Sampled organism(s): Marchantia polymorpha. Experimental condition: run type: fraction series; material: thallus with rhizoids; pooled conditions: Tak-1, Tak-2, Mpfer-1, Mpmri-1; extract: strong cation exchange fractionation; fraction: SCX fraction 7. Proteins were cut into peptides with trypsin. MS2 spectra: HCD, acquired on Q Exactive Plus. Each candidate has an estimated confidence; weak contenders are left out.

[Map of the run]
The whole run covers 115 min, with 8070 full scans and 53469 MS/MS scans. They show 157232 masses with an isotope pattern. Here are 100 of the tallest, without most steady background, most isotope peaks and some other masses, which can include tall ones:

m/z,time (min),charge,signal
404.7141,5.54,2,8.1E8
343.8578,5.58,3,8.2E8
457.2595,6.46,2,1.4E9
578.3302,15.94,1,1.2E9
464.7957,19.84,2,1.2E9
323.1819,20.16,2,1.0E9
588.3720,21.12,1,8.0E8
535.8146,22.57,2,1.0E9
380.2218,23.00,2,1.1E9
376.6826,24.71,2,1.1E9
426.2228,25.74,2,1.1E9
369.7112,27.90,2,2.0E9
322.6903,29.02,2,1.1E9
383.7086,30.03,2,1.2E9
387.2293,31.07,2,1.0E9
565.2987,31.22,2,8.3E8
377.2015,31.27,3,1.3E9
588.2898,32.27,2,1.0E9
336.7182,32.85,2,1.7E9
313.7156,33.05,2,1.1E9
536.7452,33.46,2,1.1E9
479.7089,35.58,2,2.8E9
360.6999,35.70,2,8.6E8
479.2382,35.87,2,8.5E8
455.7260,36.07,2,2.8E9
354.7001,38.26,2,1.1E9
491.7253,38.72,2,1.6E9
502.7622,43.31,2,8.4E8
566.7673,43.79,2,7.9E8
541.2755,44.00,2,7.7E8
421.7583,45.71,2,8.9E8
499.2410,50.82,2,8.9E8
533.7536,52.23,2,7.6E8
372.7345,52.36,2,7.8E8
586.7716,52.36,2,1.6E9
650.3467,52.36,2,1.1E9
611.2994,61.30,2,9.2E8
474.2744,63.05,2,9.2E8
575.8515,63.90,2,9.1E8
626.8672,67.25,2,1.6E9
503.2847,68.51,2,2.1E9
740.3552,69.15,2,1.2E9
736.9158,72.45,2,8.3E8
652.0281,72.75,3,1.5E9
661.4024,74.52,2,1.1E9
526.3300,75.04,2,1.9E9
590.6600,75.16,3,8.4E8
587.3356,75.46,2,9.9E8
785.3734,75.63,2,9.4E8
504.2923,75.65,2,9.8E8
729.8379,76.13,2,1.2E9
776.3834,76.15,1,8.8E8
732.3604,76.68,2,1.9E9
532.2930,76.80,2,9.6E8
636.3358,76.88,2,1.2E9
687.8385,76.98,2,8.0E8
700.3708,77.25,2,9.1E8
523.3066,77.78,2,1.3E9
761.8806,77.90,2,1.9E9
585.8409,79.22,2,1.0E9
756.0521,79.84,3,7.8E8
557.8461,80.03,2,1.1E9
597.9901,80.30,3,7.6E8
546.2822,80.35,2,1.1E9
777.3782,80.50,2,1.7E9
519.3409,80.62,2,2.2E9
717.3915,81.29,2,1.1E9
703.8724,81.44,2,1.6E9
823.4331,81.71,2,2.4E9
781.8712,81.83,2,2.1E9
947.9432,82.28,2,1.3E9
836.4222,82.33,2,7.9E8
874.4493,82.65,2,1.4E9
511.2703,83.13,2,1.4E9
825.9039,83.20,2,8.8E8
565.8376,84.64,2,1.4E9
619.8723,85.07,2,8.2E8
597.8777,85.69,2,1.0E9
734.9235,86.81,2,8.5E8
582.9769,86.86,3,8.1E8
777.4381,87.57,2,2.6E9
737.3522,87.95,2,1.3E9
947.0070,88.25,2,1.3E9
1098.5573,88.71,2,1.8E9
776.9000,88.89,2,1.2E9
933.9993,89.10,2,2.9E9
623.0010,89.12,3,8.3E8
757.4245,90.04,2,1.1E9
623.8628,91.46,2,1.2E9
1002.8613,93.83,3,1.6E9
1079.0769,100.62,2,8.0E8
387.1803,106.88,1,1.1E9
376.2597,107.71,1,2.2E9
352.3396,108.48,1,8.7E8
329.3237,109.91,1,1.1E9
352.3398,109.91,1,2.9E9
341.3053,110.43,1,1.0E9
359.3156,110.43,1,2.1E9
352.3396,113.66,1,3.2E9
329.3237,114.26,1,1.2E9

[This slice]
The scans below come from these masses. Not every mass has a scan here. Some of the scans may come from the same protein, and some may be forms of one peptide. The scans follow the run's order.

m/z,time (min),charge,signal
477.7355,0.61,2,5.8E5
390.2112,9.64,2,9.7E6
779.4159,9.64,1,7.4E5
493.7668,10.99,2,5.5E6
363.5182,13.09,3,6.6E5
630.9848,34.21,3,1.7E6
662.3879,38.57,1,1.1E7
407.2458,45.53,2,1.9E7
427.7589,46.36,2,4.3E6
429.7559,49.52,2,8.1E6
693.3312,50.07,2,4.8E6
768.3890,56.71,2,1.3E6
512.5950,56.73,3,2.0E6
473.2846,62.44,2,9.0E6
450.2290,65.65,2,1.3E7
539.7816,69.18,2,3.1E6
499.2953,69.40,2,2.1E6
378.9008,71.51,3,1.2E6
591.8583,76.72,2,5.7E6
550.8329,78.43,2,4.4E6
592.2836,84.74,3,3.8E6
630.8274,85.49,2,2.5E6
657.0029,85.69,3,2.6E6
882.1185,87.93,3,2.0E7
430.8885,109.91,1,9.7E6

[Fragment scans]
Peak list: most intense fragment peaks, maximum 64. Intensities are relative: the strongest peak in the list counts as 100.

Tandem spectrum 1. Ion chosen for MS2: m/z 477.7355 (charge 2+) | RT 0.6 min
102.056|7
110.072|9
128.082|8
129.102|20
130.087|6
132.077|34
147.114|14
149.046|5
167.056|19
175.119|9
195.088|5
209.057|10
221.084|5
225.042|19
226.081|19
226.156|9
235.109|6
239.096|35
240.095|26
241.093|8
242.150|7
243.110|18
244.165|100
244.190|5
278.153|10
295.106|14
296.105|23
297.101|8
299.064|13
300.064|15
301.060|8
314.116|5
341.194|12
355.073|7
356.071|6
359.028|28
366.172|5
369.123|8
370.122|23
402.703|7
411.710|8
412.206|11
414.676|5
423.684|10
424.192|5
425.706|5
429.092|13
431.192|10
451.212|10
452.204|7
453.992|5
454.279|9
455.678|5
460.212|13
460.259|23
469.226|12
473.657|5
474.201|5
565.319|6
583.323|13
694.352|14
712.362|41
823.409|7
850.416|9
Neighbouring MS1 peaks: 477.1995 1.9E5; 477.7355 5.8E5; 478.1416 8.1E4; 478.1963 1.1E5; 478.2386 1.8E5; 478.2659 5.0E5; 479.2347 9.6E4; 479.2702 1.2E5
Matched peaks:
y6: 712.36
y1-H2O: 129.10
b2-NH3: 226.08
b2: 243.11
y6-H2O: 694.35
y1: 147.11
y5: 583.32
p-NH3++: 469.23
y3: 341.19
y7-NH3++: 412.21
y4: 454.28
Imm-H: 110.07
y7-H2O++: 411.71
Imm-E: 102.06
y1-NH3: 130.09
Potential peptides:
1. NQEELGHK, 0.95
From: BLOC-1-related complex subunit 5 (Mp_5g22150, A0AAF6BL10)

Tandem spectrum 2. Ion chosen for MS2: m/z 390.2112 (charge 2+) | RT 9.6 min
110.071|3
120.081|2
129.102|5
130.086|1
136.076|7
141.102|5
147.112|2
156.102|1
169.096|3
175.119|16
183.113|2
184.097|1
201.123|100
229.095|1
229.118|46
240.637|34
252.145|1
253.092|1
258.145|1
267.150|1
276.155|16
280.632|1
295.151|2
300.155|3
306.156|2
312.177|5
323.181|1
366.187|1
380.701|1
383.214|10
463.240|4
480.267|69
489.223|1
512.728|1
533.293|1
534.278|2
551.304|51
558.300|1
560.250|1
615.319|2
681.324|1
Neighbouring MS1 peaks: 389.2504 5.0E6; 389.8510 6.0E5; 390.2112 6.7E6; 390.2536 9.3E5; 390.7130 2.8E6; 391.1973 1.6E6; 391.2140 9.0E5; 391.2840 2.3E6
Matched peaks:
a2: 201.12
y4: 480.27
y5: 551.30
b2: 229.12
y4++: 240.64
y1: 175.12
y5++: 276.16
y3: 383.21
AP-CO internal: 141.10
y2: 312.18
y4-NH3: 463.24
AP internal: 169.10
Imm-H: 110.07
b3: 300.16
y5-NH3: 534.28
y2-NH3: 295.15
PAH internal: 306.16
y3-NH3: 366.19
Potential peptides:
1. DIAPAHR, 0.99
From: ABC transporter domain-containing protein (AXG93_673s1320, A0A176WKS9)

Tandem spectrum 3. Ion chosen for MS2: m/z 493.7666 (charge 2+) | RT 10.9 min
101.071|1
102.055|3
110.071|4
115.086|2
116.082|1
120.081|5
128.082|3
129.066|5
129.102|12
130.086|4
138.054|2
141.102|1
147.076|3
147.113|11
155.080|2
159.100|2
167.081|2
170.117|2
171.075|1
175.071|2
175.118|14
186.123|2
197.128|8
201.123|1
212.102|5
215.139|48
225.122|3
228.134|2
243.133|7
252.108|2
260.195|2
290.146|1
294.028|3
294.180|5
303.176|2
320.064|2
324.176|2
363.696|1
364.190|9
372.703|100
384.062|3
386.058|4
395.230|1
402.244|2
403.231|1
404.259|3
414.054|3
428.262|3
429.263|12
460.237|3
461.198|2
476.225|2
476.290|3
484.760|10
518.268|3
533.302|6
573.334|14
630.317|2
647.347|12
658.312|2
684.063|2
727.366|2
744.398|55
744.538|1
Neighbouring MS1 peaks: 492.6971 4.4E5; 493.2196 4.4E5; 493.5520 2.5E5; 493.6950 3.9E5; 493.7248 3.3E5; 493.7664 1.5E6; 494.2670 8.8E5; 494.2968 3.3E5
Matched peaks:
y6++: 372.70
y6: 744.40
a2: 215.14
y1: 175.12
y5: 647.35
p-H2O++: 484.76
y6-NH3++: 364.19
b2: 243.13
y4: 533.30
PN internal: 212.10
y3: 404.26
b2-H2O: 225.12
a1: 102.06
y5-NH3: 630.32
y6-NH3: 727.37
y5++: 324.18
y6-H2O++: 363.70
Potential peptides:
1. EIPNETKR, 0.80
2. something else, 0.20
From: ABC transporter domain-containing protein (AXG93_673s1320, A0A176WKS9), if the peptide is right

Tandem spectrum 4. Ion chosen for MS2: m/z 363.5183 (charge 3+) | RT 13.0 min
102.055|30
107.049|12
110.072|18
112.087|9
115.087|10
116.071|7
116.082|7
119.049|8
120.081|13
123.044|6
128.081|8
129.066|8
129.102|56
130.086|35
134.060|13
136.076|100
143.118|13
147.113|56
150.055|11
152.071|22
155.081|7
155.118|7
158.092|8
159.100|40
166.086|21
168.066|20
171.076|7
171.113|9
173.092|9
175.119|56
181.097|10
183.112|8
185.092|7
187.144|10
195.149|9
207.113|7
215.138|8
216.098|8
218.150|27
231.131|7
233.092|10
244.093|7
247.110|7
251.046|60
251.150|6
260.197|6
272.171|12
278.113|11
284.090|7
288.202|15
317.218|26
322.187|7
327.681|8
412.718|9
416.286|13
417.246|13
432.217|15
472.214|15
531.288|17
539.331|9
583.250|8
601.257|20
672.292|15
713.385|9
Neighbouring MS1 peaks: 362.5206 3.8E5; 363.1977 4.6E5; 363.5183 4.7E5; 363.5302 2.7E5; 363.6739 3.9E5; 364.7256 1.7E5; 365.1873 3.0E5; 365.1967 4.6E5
Matched peaks:
y1-H2O: 129.10
y1: 147.11
y1-NH3: 130.09
Imm-E: 102.06
Imm-H: 110.07
y8-H2O++: 412.72
y5: 539.33
b2-CH4SO: 183.11
b2: 247.11
y2: 260.20
Potential peptides:
1. VM(+15.99)ESSAAHLK, 0.60
2. something else, 0.40
From: BLOC-1-related complex subunit 5 (Mp_5g22150, A0AAF6BL10), if the peptide is right
Probably co-isolated: ERGEEAVVAK, charge 3, m/z 363.20; its peaks: y2 218.15, y3 317.22, y4 416.29, b4 472.21, b5 601.26, b6 672.29

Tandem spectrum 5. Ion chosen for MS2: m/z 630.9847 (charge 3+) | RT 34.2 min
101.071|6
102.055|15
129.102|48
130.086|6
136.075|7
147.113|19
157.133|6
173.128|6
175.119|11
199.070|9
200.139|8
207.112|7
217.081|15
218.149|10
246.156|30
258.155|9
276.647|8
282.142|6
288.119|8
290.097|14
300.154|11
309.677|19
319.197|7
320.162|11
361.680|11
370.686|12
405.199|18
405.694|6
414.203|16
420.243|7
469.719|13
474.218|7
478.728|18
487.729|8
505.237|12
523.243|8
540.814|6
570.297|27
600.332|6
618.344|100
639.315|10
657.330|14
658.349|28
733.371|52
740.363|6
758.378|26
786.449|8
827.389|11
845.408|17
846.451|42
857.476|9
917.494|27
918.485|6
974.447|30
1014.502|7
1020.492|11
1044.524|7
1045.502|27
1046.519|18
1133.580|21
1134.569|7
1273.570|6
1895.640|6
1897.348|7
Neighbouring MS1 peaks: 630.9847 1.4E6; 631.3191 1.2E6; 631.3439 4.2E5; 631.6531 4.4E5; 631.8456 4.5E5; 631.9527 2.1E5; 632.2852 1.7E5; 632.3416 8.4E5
Matched peaks:
y6: 618.34
y7: 733.37
y1-H2O: 129.10
y8: 846.45
b9: 974.45
b5: 570.30
y9: 917.49
b7: 758.38
y1: 147.11
y6++: 309.68
b9-H2O++: 478.73
b8: 845.41
b8-H2O++: 414.20
Imm-E: 102.06
SE internal: 217.08
b6: 657.33
b7-H2O++: 370.69
b8-H2O: 827.39
ALD internal: 300.15
b6-H2O++: 320.16
y2: 218.15
b6-H2O: 639.32
b2: 258.16
SE-H2O internal: 199.07
b9++: 487.73
b10++: 523.24
b5-H2O++: 276.65
SEA internal: 288.12
y2-H2O: 200.14
y3: 319.20
y4: 420.24
Imm-Q: 101.07
y1-NH3: 130.09
y6-H2O: 600.33
b7-H2O: 740.36
Potential peptides:
1. RTPSQSTSEALDPTTTAK, 0.99
From: BLOC-1-related complex subunit 5 (Mp_5g22150, A0AAF6BL10)
Probably co-isolated: SSDLAKPLSDAR, charge 2, m/z 630.33; its peaks: y1 175.12, y2 246.16, b3 290.10, b5 474.22, y6 658.35, y7 786.45, y8 857.48, b10 1014.50

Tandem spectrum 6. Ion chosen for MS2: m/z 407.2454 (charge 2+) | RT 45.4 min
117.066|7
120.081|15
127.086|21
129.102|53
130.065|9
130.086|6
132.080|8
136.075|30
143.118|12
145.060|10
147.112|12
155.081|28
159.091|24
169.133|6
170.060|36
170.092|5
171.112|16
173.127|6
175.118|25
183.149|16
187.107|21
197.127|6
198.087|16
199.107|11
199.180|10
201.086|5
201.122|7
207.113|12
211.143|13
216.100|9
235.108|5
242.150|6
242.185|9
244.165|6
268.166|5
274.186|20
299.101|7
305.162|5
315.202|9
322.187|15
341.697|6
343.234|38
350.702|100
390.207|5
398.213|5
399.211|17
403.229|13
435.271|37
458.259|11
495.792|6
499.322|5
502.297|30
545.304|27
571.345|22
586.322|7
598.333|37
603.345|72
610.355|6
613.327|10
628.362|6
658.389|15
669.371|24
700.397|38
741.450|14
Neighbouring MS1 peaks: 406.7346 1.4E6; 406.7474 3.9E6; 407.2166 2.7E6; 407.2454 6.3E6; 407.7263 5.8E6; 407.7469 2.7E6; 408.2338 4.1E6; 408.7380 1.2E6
Matched peaks:
y6++: 350.70
y5: 603.35
y6: 700.40
y4: 502.30
y1: 175.12
y2: 274.19
a2: 183.15
b2: 211.14
y3: 403.23
y5-NH3: 586.32
y6-H2O++: 341.70
Potential peptides:
1. LPTVEVR, 0.95
From: ABC transporter domain-containing protein (AXG93_673s1320, A0A176WKS9)

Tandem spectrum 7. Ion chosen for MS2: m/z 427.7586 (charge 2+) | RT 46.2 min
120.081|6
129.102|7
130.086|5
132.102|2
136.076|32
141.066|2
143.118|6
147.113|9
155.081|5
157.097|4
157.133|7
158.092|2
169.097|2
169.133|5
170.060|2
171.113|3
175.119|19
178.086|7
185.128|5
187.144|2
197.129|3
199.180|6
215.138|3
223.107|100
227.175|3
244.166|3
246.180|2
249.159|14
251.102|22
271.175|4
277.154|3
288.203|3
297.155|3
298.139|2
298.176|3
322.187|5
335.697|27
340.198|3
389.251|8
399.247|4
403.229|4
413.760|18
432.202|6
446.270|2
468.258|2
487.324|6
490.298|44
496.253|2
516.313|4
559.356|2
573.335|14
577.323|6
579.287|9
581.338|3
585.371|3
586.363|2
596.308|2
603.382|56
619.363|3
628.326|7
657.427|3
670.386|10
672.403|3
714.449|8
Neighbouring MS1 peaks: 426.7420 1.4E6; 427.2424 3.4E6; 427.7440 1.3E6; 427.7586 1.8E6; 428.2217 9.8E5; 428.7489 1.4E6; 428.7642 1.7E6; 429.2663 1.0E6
Matched peaks:
y6++: 335.70
y1: 175.12
y5: 573.34
y6: 670.39
a2: 157.13
b2: 185.13
y4: 516.31
y3: 403.23
y1-NH3: 158.09
Potential peptides:
1. IAPGLIDR, 0.85
2. something else, 0.15
From: AB hydrolase-1 domain-containing protein (AXG93_1511s1000, A0A176W139)

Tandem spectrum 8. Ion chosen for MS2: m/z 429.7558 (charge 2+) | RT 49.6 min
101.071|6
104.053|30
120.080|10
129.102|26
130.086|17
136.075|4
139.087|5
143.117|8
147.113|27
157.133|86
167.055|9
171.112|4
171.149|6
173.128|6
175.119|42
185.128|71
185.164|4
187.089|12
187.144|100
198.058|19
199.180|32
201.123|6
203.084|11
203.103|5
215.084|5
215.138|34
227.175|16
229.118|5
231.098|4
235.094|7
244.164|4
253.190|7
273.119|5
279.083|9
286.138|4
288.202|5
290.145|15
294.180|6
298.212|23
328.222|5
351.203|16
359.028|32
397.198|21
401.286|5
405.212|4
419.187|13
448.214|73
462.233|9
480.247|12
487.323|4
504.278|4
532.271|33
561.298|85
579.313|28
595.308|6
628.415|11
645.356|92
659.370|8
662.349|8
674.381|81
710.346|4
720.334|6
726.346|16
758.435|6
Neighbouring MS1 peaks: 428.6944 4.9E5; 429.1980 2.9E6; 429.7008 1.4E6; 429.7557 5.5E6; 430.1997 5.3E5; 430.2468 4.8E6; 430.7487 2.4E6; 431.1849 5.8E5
Matched peaks:
a2: 157.13
y5: 561.30
y6: 674.38
y4: 448.21
b2: 185.13
y1: 175.12
b3: 298.21
y2: 290.15
y2-NH3: 273.12
Potential peptides:
1. ALLLGTDR, 0.98
From: GST N-terminal domain-containing protein (AXG93_154s1230, A0A176VI85)

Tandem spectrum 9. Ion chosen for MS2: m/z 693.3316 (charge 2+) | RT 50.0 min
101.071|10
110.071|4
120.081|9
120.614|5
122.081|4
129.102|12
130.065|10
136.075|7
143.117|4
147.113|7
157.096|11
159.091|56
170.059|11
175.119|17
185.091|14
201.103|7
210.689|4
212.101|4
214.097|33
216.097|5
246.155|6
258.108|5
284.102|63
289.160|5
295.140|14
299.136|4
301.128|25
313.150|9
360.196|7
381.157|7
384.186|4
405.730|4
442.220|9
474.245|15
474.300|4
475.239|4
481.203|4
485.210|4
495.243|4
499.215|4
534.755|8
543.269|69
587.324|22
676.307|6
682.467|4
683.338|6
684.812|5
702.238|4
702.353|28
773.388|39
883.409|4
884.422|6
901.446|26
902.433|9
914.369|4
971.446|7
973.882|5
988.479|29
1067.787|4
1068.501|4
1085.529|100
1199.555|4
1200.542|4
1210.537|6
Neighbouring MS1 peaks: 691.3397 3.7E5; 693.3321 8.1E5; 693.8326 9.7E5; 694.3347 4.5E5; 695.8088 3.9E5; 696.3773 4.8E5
Matched peaks:
y10: 1085.53
y10++: 543.27
b2-NH3: 284.10
Imm-W: 159.09
y7: 773.39
y9: 988.48
y6: 702.35
y8: 901.45
b2: 301.13
y5: 587.32
y1: 175.12
y4: 474.25
PSQ-H2O internal: 295.14
PS internal: 185.09
PS-CO internal: 157.10
Imm-Q: 101.07
y8-H2O++: 442.22
PSQ internal: 313.15
y10-NH3++: 534.76
b3-NH3: 381.16
y9-NH3: 971.45
y3: 360.20
y8-NH3: 884.42
p-NH3++: 684.81
SQ internal: 216.10
y2: 289.16
PSQAD internal: 499.22
PSQA internal: 384.19
y10-NH3: 1068.50
NPS internal: 299.14
b4: 485.21
NP internal: 212.10
Potential peptides:
1. WNPSQADINANR, 0.99
From: Chitin-binding type-1 domain-containing protein (AXG93_402s1110, A0A176WBW6)

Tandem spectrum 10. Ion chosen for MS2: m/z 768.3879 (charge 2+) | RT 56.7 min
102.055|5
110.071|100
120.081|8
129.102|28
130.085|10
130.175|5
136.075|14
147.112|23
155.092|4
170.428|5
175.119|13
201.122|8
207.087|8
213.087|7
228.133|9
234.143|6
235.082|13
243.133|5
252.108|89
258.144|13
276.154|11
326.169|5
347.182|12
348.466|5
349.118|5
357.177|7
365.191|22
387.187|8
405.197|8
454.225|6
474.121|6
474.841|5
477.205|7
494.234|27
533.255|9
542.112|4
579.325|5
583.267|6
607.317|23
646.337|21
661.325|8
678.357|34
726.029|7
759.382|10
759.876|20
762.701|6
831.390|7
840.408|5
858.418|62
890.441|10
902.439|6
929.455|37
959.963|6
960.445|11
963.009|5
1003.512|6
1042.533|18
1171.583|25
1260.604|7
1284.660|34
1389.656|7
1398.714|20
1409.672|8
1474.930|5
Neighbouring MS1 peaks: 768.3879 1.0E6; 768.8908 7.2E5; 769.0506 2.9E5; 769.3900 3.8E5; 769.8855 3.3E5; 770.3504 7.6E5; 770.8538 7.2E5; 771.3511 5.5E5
Matched peaks:
Imm-H: 110.07
b2: 252.11
y7: 858.42
y8: 929.46
y11: 1284.66
b6: 678.36
y1-H2O: 129.10
b4: 494.23
y10: 1171.58
b5: 607.32
y1: 147.11
b3: 365.19
y5: 646.34
y12: 1398.71
p-NH3++: 759.88
y9: 1042.53
y2-H2O: 258.14
b2-NH3: 235.08
b3-H2O: 347.18
y2: 276.15
y1-NH3: 130.09
p-H2O++: 759.38
b8: 890.44
NL internal: 228.13
y4: 533.26
y3: 405.20
b6-NH3: 661.33
y3-H2O: 387.19
NLE internal: 357.18
b12: 1389.66
b4-NH3: 477.21
PD internal: 213.09
b11: 1260.60
b9: 1003.51
PDLQE internal: 583.27
PDLQ internal: 454.23
y7-H2O: 840.41
Imm-E: 102.06
a5: 579.33
PDL internal: 326.17
LE internal: 243.13
Potential peptides:
1. HNLELAPDLQEEK, 0.99
From: AB hydrolase-1 domain-containing protein (AXG93_1511s1000, A0A176W139)

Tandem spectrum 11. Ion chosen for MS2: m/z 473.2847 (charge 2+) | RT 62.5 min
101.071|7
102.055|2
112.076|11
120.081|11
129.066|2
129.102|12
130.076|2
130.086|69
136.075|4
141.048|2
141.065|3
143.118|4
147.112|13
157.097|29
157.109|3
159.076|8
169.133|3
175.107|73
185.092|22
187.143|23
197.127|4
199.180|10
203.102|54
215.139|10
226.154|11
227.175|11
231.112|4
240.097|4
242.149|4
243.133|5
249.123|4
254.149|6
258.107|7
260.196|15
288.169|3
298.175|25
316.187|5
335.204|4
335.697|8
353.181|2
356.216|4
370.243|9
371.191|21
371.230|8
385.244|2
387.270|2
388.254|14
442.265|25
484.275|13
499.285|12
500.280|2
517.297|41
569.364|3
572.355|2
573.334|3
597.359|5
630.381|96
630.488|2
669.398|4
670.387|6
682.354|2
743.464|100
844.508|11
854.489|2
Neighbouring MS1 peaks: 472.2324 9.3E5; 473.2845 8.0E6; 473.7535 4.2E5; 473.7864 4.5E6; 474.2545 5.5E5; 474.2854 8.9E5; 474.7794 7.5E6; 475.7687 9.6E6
Matched peaks:
y6: 743.46
y5: 630.38
a2: 175.11
y1-NH3: 130.09
b2: 203.10
y4: 517.30
b3-H2O: 298.18
TI-CO internal: 187.14
b2-H2O: 185.09
LEQ internal: 371.19
y2: 260.20
y3: 388.25
ILEQ internal: 484.28
y1: 147.11
y1-H2O: 129.10
y4-H2O: 499.29
IL internal: 227.18
y7: 844.51
TI internal: 215.14
IL-CO internal: 199.18
y3-H2O: 370.24
y3-NH3: 371.23
Imm-Q: 101.07
EQ internal: 258.11
b3: 316.19
LE internal: 243.13
TI-H2O internal: 197.13
QL internal: 242.15
ILE internal: 356.22
EQ-H2O internal: 240.10
LEQ-H2O internal: 353.18
Imm-E: 102.06
Potential peptides:
1. TTILEQLK, 0.99
From: ABC transporter domain-containing protein (AXG93_673s1320, A0A176WKS9)

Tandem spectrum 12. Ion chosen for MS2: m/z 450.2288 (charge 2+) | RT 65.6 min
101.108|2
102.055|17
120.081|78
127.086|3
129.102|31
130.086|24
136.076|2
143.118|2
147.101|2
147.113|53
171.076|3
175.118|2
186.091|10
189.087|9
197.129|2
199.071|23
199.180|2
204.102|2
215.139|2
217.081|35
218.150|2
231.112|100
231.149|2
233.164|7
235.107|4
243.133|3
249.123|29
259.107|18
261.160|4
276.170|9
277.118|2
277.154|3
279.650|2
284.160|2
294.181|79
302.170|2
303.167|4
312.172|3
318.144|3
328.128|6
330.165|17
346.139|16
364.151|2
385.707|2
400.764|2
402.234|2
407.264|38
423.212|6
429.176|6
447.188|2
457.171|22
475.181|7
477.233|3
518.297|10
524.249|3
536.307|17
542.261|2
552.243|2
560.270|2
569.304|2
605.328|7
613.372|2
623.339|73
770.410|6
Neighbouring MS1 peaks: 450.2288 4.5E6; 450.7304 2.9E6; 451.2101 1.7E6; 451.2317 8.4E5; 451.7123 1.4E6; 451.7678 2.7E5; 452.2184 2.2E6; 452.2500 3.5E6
Matched peaks:
y2: 294.18
Imm-F: 120.08
y5: 623.34
y1: 147.11
y3: 407.26
SE internal: 217.08
y1-H2O: 129.10
a2: 249.12
y1-NH3: 130.09
SE-H2O internal: 199.07
b2-H2O: 259.11
a1: 102.06
y4: 536.31
SEI internal: 330.17
b3-H2O: 346.14
y4-H2O: 518.30
SE-CO internal: 189.09
y2-H2O: 276.17
b4-H2O: 475.18
y5-H2O: 605.33
IF-CO internal: 233.16
y6: 770.41
FS internal: 235.11
y5-H2O++: 303.17
IF internal: 261.16
FSEI internal: 477.23
y5++: 312.17
y2-NH3: 277.15
EI internal: 243.13
b2: 277.12
EI-CO internal: 215.14
Imm-K: 101.11
y6++: 385.71
b3: 364.15
Potential peptides:
1. EFSEIFK, 0.99
From: ABC transporter domain-containing protein (AXG93_673s1320, A0A176WKS9)

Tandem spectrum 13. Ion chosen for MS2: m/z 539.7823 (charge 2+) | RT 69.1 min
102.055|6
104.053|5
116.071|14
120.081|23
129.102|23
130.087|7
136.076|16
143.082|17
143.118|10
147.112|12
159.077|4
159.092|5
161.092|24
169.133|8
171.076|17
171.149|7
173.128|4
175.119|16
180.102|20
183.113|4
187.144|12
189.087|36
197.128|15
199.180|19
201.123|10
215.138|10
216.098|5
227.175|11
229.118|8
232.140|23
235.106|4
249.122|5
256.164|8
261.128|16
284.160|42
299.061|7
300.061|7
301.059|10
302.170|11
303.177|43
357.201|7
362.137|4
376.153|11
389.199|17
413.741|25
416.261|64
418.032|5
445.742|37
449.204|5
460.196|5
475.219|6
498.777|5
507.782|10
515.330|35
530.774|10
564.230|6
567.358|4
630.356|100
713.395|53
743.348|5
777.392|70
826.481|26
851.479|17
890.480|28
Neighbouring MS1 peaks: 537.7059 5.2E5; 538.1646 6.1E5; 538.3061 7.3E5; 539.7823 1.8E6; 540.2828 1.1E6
Matched peaks:
y6: 630.36
y7: 777.39
y4: 416.26
y7-CH4SO: 713.40
y3: 303.18
b3-H2O: 284.16
y8++: 445.74
b2: 189.09
y5: 515.33
y8: 890.48
y8-CH4SO: 826.48
y8-CH4SO++: 413.74
a2: 161.09
y2: 232.14
b2-H2O: 171.08
y7++: 389.20
y1: 175.12
LM(+15.99) internal: 261.13
TL-H2O internal: 197.13
TL-CO internal: 187.14
b3: 302.17
LM(+15.99)D internal: 376.15
TL internal: 215.14
p-CH4SO++: 507.78
p-H2O++: 530.77
y7-CH4SO++: 357.20
LM(+15.99)DV internal: 475.22
b5: 564.23
b4: 449.20
Imm-M: 104.05
M(+15.99)DV internal: 362.14
Potential peptides:
1. STLM(+15.99)DVLAGR, 0.99
From: ABC transporter domain-containing protein (AXG93_673s1320, A0A176WKS9)

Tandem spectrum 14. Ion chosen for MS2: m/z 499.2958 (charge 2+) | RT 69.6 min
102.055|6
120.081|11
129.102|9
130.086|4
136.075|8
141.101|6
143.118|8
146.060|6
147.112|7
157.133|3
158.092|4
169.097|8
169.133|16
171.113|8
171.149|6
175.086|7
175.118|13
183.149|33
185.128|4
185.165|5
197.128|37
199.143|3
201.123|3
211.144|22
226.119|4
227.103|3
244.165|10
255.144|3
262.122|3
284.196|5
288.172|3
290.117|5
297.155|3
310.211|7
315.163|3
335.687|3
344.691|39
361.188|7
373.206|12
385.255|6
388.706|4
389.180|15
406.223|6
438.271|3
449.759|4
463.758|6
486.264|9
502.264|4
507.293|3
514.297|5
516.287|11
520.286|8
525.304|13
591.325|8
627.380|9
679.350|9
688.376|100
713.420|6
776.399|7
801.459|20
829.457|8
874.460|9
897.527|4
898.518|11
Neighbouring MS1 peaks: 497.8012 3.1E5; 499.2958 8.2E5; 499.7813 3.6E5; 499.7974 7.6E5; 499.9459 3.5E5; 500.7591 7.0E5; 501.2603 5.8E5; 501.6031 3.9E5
Matched peaks:
y6: 688.38
y6++: 344.69
b2: 197.13
PL-CO internal: 183.15
PL internal: 211.14
y7: 801.46
a2: 169.13
y1: 175.12
y8: 898.52
Imm-F: 120.08
PA internal: 169.10
y5: 591.33
y4: 520.29
b3: 310.21
PA-CO internal: 141.10
y1-NH3: 158.09
y8++: 449.76
y6-H2O++: 335.69
y2-NH3: 255.14
Potential peptides:
1. VPLPATFPR, 0.99
From: GST N-terminal domain-containing protein (AXG93_154s1230, A0A176VI85)

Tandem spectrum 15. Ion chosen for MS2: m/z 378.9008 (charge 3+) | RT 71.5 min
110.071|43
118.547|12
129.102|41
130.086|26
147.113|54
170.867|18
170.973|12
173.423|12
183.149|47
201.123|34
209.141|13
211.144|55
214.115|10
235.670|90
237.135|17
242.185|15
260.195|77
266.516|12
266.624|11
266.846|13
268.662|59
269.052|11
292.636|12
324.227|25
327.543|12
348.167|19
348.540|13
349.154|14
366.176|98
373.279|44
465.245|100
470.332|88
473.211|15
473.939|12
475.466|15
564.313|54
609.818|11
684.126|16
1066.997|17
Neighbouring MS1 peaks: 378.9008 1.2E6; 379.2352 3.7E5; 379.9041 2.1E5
Matched peaks:
b4: 465.25
b3: 366.18
y4++: 235.67
y4: 470.33
y2: 260.20
PI internal: 211.14
y1: 147.11
b5: 564.31
PI-CO internal: 183.15
y3: 373.28
Imm-H: 110.07
y1-H2O: 129.10
a2: 201.12
y1-NH3: 130.09
PIL internal: 324.23
b3-H2O: 348.17
HV internal: 237.14
y2-H2O: 242.19
HV-CO internal: 209.14
Potential peptides:
1. DLHVVTPILK, 0.99
From: BLOC-1-related complex subunit 5 (Mp_5g22150, A0AAF6BL10)

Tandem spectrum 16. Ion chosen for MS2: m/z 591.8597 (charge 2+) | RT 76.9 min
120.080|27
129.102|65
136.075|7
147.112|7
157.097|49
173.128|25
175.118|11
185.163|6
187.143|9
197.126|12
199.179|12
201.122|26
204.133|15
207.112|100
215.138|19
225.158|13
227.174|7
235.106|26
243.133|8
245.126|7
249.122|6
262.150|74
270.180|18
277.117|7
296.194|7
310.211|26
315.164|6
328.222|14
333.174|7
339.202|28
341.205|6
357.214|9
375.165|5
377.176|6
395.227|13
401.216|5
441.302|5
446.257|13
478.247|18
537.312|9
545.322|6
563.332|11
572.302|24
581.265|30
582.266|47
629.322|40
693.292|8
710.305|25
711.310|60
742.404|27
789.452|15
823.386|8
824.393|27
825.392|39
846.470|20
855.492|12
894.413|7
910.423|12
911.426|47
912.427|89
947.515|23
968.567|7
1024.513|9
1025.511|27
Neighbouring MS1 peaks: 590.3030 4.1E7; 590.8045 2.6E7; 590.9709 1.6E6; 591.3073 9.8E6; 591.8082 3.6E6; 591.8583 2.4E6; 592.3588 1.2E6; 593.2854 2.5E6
Matched peaks:
y1-H2O: 129.10
y7: 629.32
y8: 742.40
b3-H2O: 310.21
y6: 572.30
b2: 215.14
y2: 204.13
b3: 328.22
y9: 855.49
b2-H2O: 197.13
a2: 187.14
y1: 147.11
y10: 968.57
y7++: 315.16
b4: 441.30
Potential peptides:
1. ITLLLGPPSSGK, 0.99
From: ABC transporter domain-containing protein (AXG93_673s1320, A0A176WKS9)

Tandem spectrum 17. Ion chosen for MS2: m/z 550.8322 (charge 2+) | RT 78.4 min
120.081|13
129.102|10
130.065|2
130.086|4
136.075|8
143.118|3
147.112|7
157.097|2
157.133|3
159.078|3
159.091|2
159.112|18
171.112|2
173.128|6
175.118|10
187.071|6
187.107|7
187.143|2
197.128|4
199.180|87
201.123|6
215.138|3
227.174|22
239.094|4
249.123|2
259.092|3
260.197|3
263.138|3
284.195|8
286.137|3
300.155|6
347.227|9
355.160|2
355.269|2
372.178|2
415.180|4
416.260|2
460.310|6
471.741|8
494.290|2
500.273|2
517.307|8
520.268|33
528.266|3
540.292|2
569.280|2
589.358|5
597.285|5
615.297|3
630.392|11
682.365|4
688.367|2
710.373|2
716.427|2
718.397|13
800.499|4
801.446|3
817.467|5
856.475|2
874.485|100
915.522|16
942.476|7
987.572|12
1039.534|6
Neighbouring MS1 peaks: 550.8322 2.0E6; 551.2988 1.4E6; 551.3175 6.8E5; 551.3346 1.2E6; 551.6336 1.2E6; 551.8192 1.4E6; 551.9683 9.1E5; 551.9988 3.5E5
Matched peaks:
y8: 874.49
a2: 199.18
b2: 227.17
y6: 718.40
y9: 987.57
y1-H2O: 129.10
y3: 347.23
b3: 284.20
y1: 147.11
LS internal: 201.12
LS-CO internal: 173.13
y4: 460.31
y5: 589.36
y7: 817.47
GVEE internal: 415.18
y1-NH3: 130.09
GVE internal: 286.14
y2: 260.20
IG-CO internal: 143.12
EE internal: 259.09
y9++: 494.29
IG internal: 171.11
EEL internal: 372.18
y8-H2O: 856.48
GV internal: 157.10
Potential peptides:
1. IIGVEELSLK, 0.99
From: BLOC-1-related complex subunit 5 (Mp_5g22150, A0AAF6BL10)
Probably co-isolated: SVDGLLTGALR, charge 2, m/z 551.32; its peaks: y1 175.12, b2 187.11, y4 416.26, y5 517.31, y6 630.39, y8 800.50, y9 915.52

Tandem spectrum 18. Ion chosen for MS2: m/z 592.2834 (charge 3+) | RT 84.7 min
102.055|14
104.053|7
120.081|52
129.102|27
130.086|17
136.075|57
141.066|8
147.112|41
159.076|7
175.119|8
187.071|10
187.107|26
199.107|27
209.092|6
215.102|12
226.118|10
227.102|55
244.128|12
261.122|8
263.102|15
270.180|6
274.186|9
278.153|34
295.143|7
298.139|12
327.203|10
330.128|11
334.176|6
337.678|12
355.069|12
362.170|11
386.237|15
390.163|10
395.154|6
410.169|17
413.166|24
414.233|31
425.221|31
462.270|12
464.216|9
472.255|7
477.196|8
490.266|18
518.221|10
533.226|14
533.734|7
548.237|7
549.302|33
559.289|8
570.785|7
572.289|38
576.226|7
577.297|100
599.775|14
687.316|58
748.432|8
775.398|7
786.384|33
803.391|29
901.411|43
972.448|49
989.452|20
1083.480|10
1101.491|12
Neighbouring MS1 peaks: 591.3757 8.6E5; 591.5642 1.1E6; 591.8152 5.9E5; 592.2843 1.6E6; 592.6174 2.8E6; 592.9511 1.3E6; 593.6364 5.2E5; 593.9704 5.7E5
Matched peaks:
b5: 577.30
y5: 687.32
Imm-Y: 136.08
b2-NH3: 227.10
Imm-F: 120.08
y8: 972.45
y7: 901.41
y1: 147.11
y4: 572.29
y2: 278.15
y6: 786.38
a5: 549.30
y3: 425.22
b4: 414.23
b7: 803.39
y1-H2O: 129.10
b4-NH3++: 199.11
DV-CO internal: 187.11
PEAD internal: 413.17
b9: 989.45
DFF internal: 410.17
y1-NH3: 130.09
DF internal: 263.10
a4: 386.24
Imm-E: 102.06
y10++: 599.78
b6++: 337.68
KGIY internal: 462.27
y9: 1101.49
b2: 244.13
PEA internal: 298.14
DV internal: 215.10
VDF internal: 362.17
DVD internal: 330.13
YPE internal: 390.16
AD internal: 187.07
b2-H2O: 226.12
y9-H2O: 1083.48
DVDF internal: 477.20
b5-H2O: 559.29
YP internal: 261.12
FF internal: 295.14
Imm-M: 104.05
a7: 775.40
AD-CO internal: 159.08
GIY internal: 334.18
Potential peptides:
1. DKGIYPEADVDFFMK, 0.99
From: ABC transporter domain-containing protein (AXG93_673s1320, A0A176WKS9)

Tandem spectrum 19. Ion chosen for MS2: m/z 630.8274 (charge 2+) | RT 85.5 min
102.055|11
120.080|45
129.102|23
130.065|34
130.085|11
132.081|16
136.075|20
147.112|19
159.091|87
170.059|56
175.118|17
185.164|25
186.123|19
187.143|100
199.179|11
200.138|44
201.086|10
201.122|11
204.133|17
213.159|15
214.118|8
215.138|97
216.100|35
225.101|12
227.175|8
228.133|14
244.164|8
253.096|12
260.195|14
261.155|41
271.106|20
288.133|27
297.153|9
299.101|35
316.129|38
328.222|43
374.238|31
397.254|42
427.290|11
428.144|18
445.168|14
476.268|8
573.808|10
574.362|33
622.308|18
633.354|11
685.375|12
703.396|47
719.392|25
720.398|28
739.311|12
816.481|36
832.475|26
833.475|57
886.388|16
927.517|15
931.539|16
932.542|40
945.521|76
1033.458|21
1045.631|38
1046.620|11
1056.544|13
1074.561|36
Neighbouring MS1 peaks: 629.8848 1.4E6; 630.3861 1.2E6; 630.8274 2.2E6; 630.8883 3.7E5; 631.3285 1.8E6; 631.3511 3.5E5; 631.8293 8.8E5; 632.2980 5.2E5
Matched peaks:
Imm-W: 159.09
y9: 945.52
y7: 703.40
y3: 261.16
b2: 316.13
y8: 816.48
y10: 1074.56
y4: 374.24
a2: 288.13
y1-H2O: 129.10
y2-H2O: 186.12
y1: 147.11
p-NH3++: 622.31
y2: 204.13
y9-H2O: 927.52
b3: 445.17
LGG internal: 228.13
y10-H2O: 1056.54
y1-NH3: 130.09
Imm-E: 102.06
y5++: 244.16
Potential peptides:
1. WEELESLLGGK, 0.99
From: GST N-terminal domain-containing protein (AXG93_154s1230, A0A176VI85)
Probably co-isolated: TLLVLSGVTDLK, charge 2, m/z 629.88; its peaks: b2 215.14, y2 260.20, b3 328.22, b4 427.29, y4 476.27, y7 719.39, y8 832.48, y9 931.54

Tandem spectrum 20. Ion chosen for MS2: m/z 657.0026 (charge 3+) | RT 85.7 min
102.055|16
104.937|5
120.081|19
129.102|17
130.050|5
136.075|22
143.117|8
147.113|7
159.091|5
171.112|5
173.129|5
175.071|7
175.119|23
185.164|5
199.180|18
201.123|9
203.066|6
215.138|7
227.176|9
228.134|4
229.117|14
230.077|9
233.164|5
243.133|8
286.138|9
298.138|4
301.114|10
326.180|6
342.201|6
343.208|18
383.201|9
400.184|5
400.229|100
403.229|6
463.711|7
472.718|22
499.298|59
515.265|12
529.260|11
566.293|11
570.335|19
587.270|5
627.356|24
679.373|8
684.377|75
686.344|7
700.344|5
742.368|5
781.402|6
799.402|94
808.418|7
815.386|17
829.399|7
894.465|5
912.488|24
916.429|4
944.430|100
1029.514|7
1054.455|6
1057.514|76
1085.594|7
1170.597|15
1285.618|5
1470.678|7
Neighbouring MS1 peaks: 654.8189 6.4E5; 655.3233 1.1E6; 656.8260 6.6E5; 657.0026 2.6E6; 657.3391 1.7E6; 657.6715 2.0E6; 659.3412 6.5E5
Matched peaks:
b8: 944.43
y4: 400.23
y9: 799.40
b9: 1057.51
y8: 684.38
y5: 499.30
y10: 912.49
y7: 627.36
y1: 175.12
b8++: 472.72
y6: 570.34
y3: 343.21
IL-CO internal: 199.18
b7: 815.39
Imm-E: 102.06
b10: 1170.60
LD internal: 229.12
b9++: 529.26
DGGA internal: 301.11
LDG internal: 286.14
DGG internal: 230.08
y4-NH3: 383.20
SL internal: 201.12
IL internal: 227.18
AV-CO internal: 143.12
EI internal: 243.13
b6: 686.34
EI-CO internal: 215.14
a9: 1029.51
b8-H2O++: 463.71
a2: 175.07
b2: 203.07
ILD internal: 342.20
y3-NH3: 326.18
b11: 1285.62
SL-CO internal: 173.13
AV internal: 171.11
b3-H2O: 298.14
a8: 916.43
GAV internal: 228.13
Potential peptides:
1. DSLDRVEEILDGGAVGPAR, 0.99
From: ABC transporter domain-containing protein (AXG93_673s1320, A0A176WKS9)

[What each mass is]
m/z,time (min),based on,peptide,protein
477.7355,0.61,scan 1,NQEELGHK,BLOC-1-related complex subunit 5 (A0AAF6BL10)
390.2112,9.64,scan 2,DIAPAHR,ABC transporter domain-containing protein (A0A176WKS9)
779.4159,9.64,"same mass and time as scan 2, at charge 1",DIAPAHR,ABC transporter domain-containing protein (A0A176WKS9)
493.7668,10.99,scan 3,EIPNETKR (uncertain),"ABC transporter domain-containing protein (A0A176WKS9), if the peptide is right"
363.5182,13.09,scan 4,VM(+15.99)ESSAAHLK (uncertain),"BLOC-1-related complex subunit 5 (A0AAF6BL10), if the peptide is right"
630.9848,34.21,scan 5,RTPSQSTSEALDPTTTAK,BLOC-1-related complex subunit 5 (A0AAF6BL10)
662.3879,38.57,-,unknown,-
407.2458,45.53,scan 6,LPTVEVR,ABC transporter domain-containing protein (A0A176WKS9)
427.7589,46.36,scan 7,IAPGLIDR,AB hydrolase-1 domain-containing protein (A0A176W139)
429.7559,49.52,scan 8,ALLLGTDR,GST N-terminal domain-containing protein (A0A176VI85)
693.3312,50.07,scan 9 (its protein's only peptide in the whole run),WNPSQADINANR,Chitin-binding type-1 domain-containing protein (A0A176WBW6) (rests on one peptide)
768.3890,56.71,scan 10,HNLELAPDLQEEK,AB hydrolase-1 domain-containing protein (A0A176W139)
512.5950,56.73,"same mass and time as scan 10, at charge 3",HNLELAPDLQEEK,AB hydrolase-1 domain-containing protein (A0A176W139)
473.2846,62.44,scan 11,TTILEQLK,ABC transporter domain-containing protein (A0A176WKS9)
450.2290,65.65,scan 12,EFSEIFK,ABC transporter domain-containing protein (A0A176WKS9)
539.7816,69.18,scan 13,STLM(+15.99)DVLAGR,ABC transporter domain-containing protein (A0A176WKS9)
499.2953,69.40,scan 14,VPLPATFPR,GST N-terminal domain-containing protein (A0A176VI85)
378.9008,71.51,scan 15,DLHVVTPILK,BLOC-1-related complex subunit 5 (A0AAF6BL10)
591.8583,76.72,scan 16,ITLLLGPPSSGK,ABC transporter domain-containing protein (A0A176WKS9)
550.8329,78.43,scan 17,IIGVEELSLK,BLOC-1-related complex subunit 5 (A0AAF6BL10)
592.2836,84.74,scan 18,DKGIYPEADVDFFMK,ABC transporter domain-containing protein (A0A176WKS9)
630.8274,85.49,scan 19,WEELESLLGGK,GST N-terminal domain-containing protein (A0A176VI85)
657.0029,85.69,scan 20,DSLDRVEEILDGGAVGPAR,ABC transporter domain-containing protein (A0A176WKS9)
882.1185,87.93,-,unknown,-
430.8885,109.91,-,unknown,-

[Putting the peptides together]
- Scans 1, 5, 15 and 17: 4 peptides of BLOC-1-related complex subunit 5 (Mp_5g22150, A0AAF6BL10). These scans cover residues 31-40, 55-72 and 91-108 of its 203 residues. Scan 4 may belong here too.
- Scans 2, 6, 11, 12, 13, 16, 18 and 20: 8 peptides of ABC transporter domain-containing protein (AXG93_673s1320, A0A176WKS9). These scans cover residues 80-87, 100-106, 141-147, 207-218, 299-313, 487-493, 886-904 and 968-977 of its 1498 residues. Scan 3 may belong here too.
- Scans 7 and 10: 2 peptides of AB hydrolase-1 domain-containing protein (AXG93_1511s1000, A0A176W139). These scans cover residues 171-183 and 389-396 of its 496 residues.
- Scans 8, 14 and 19: 3 peptides of GST N-terminal domain-containing protein (AXG93_154s1230, A0A176VI85). These scans cover residues 94-104 and 430-446 of its 491 residues.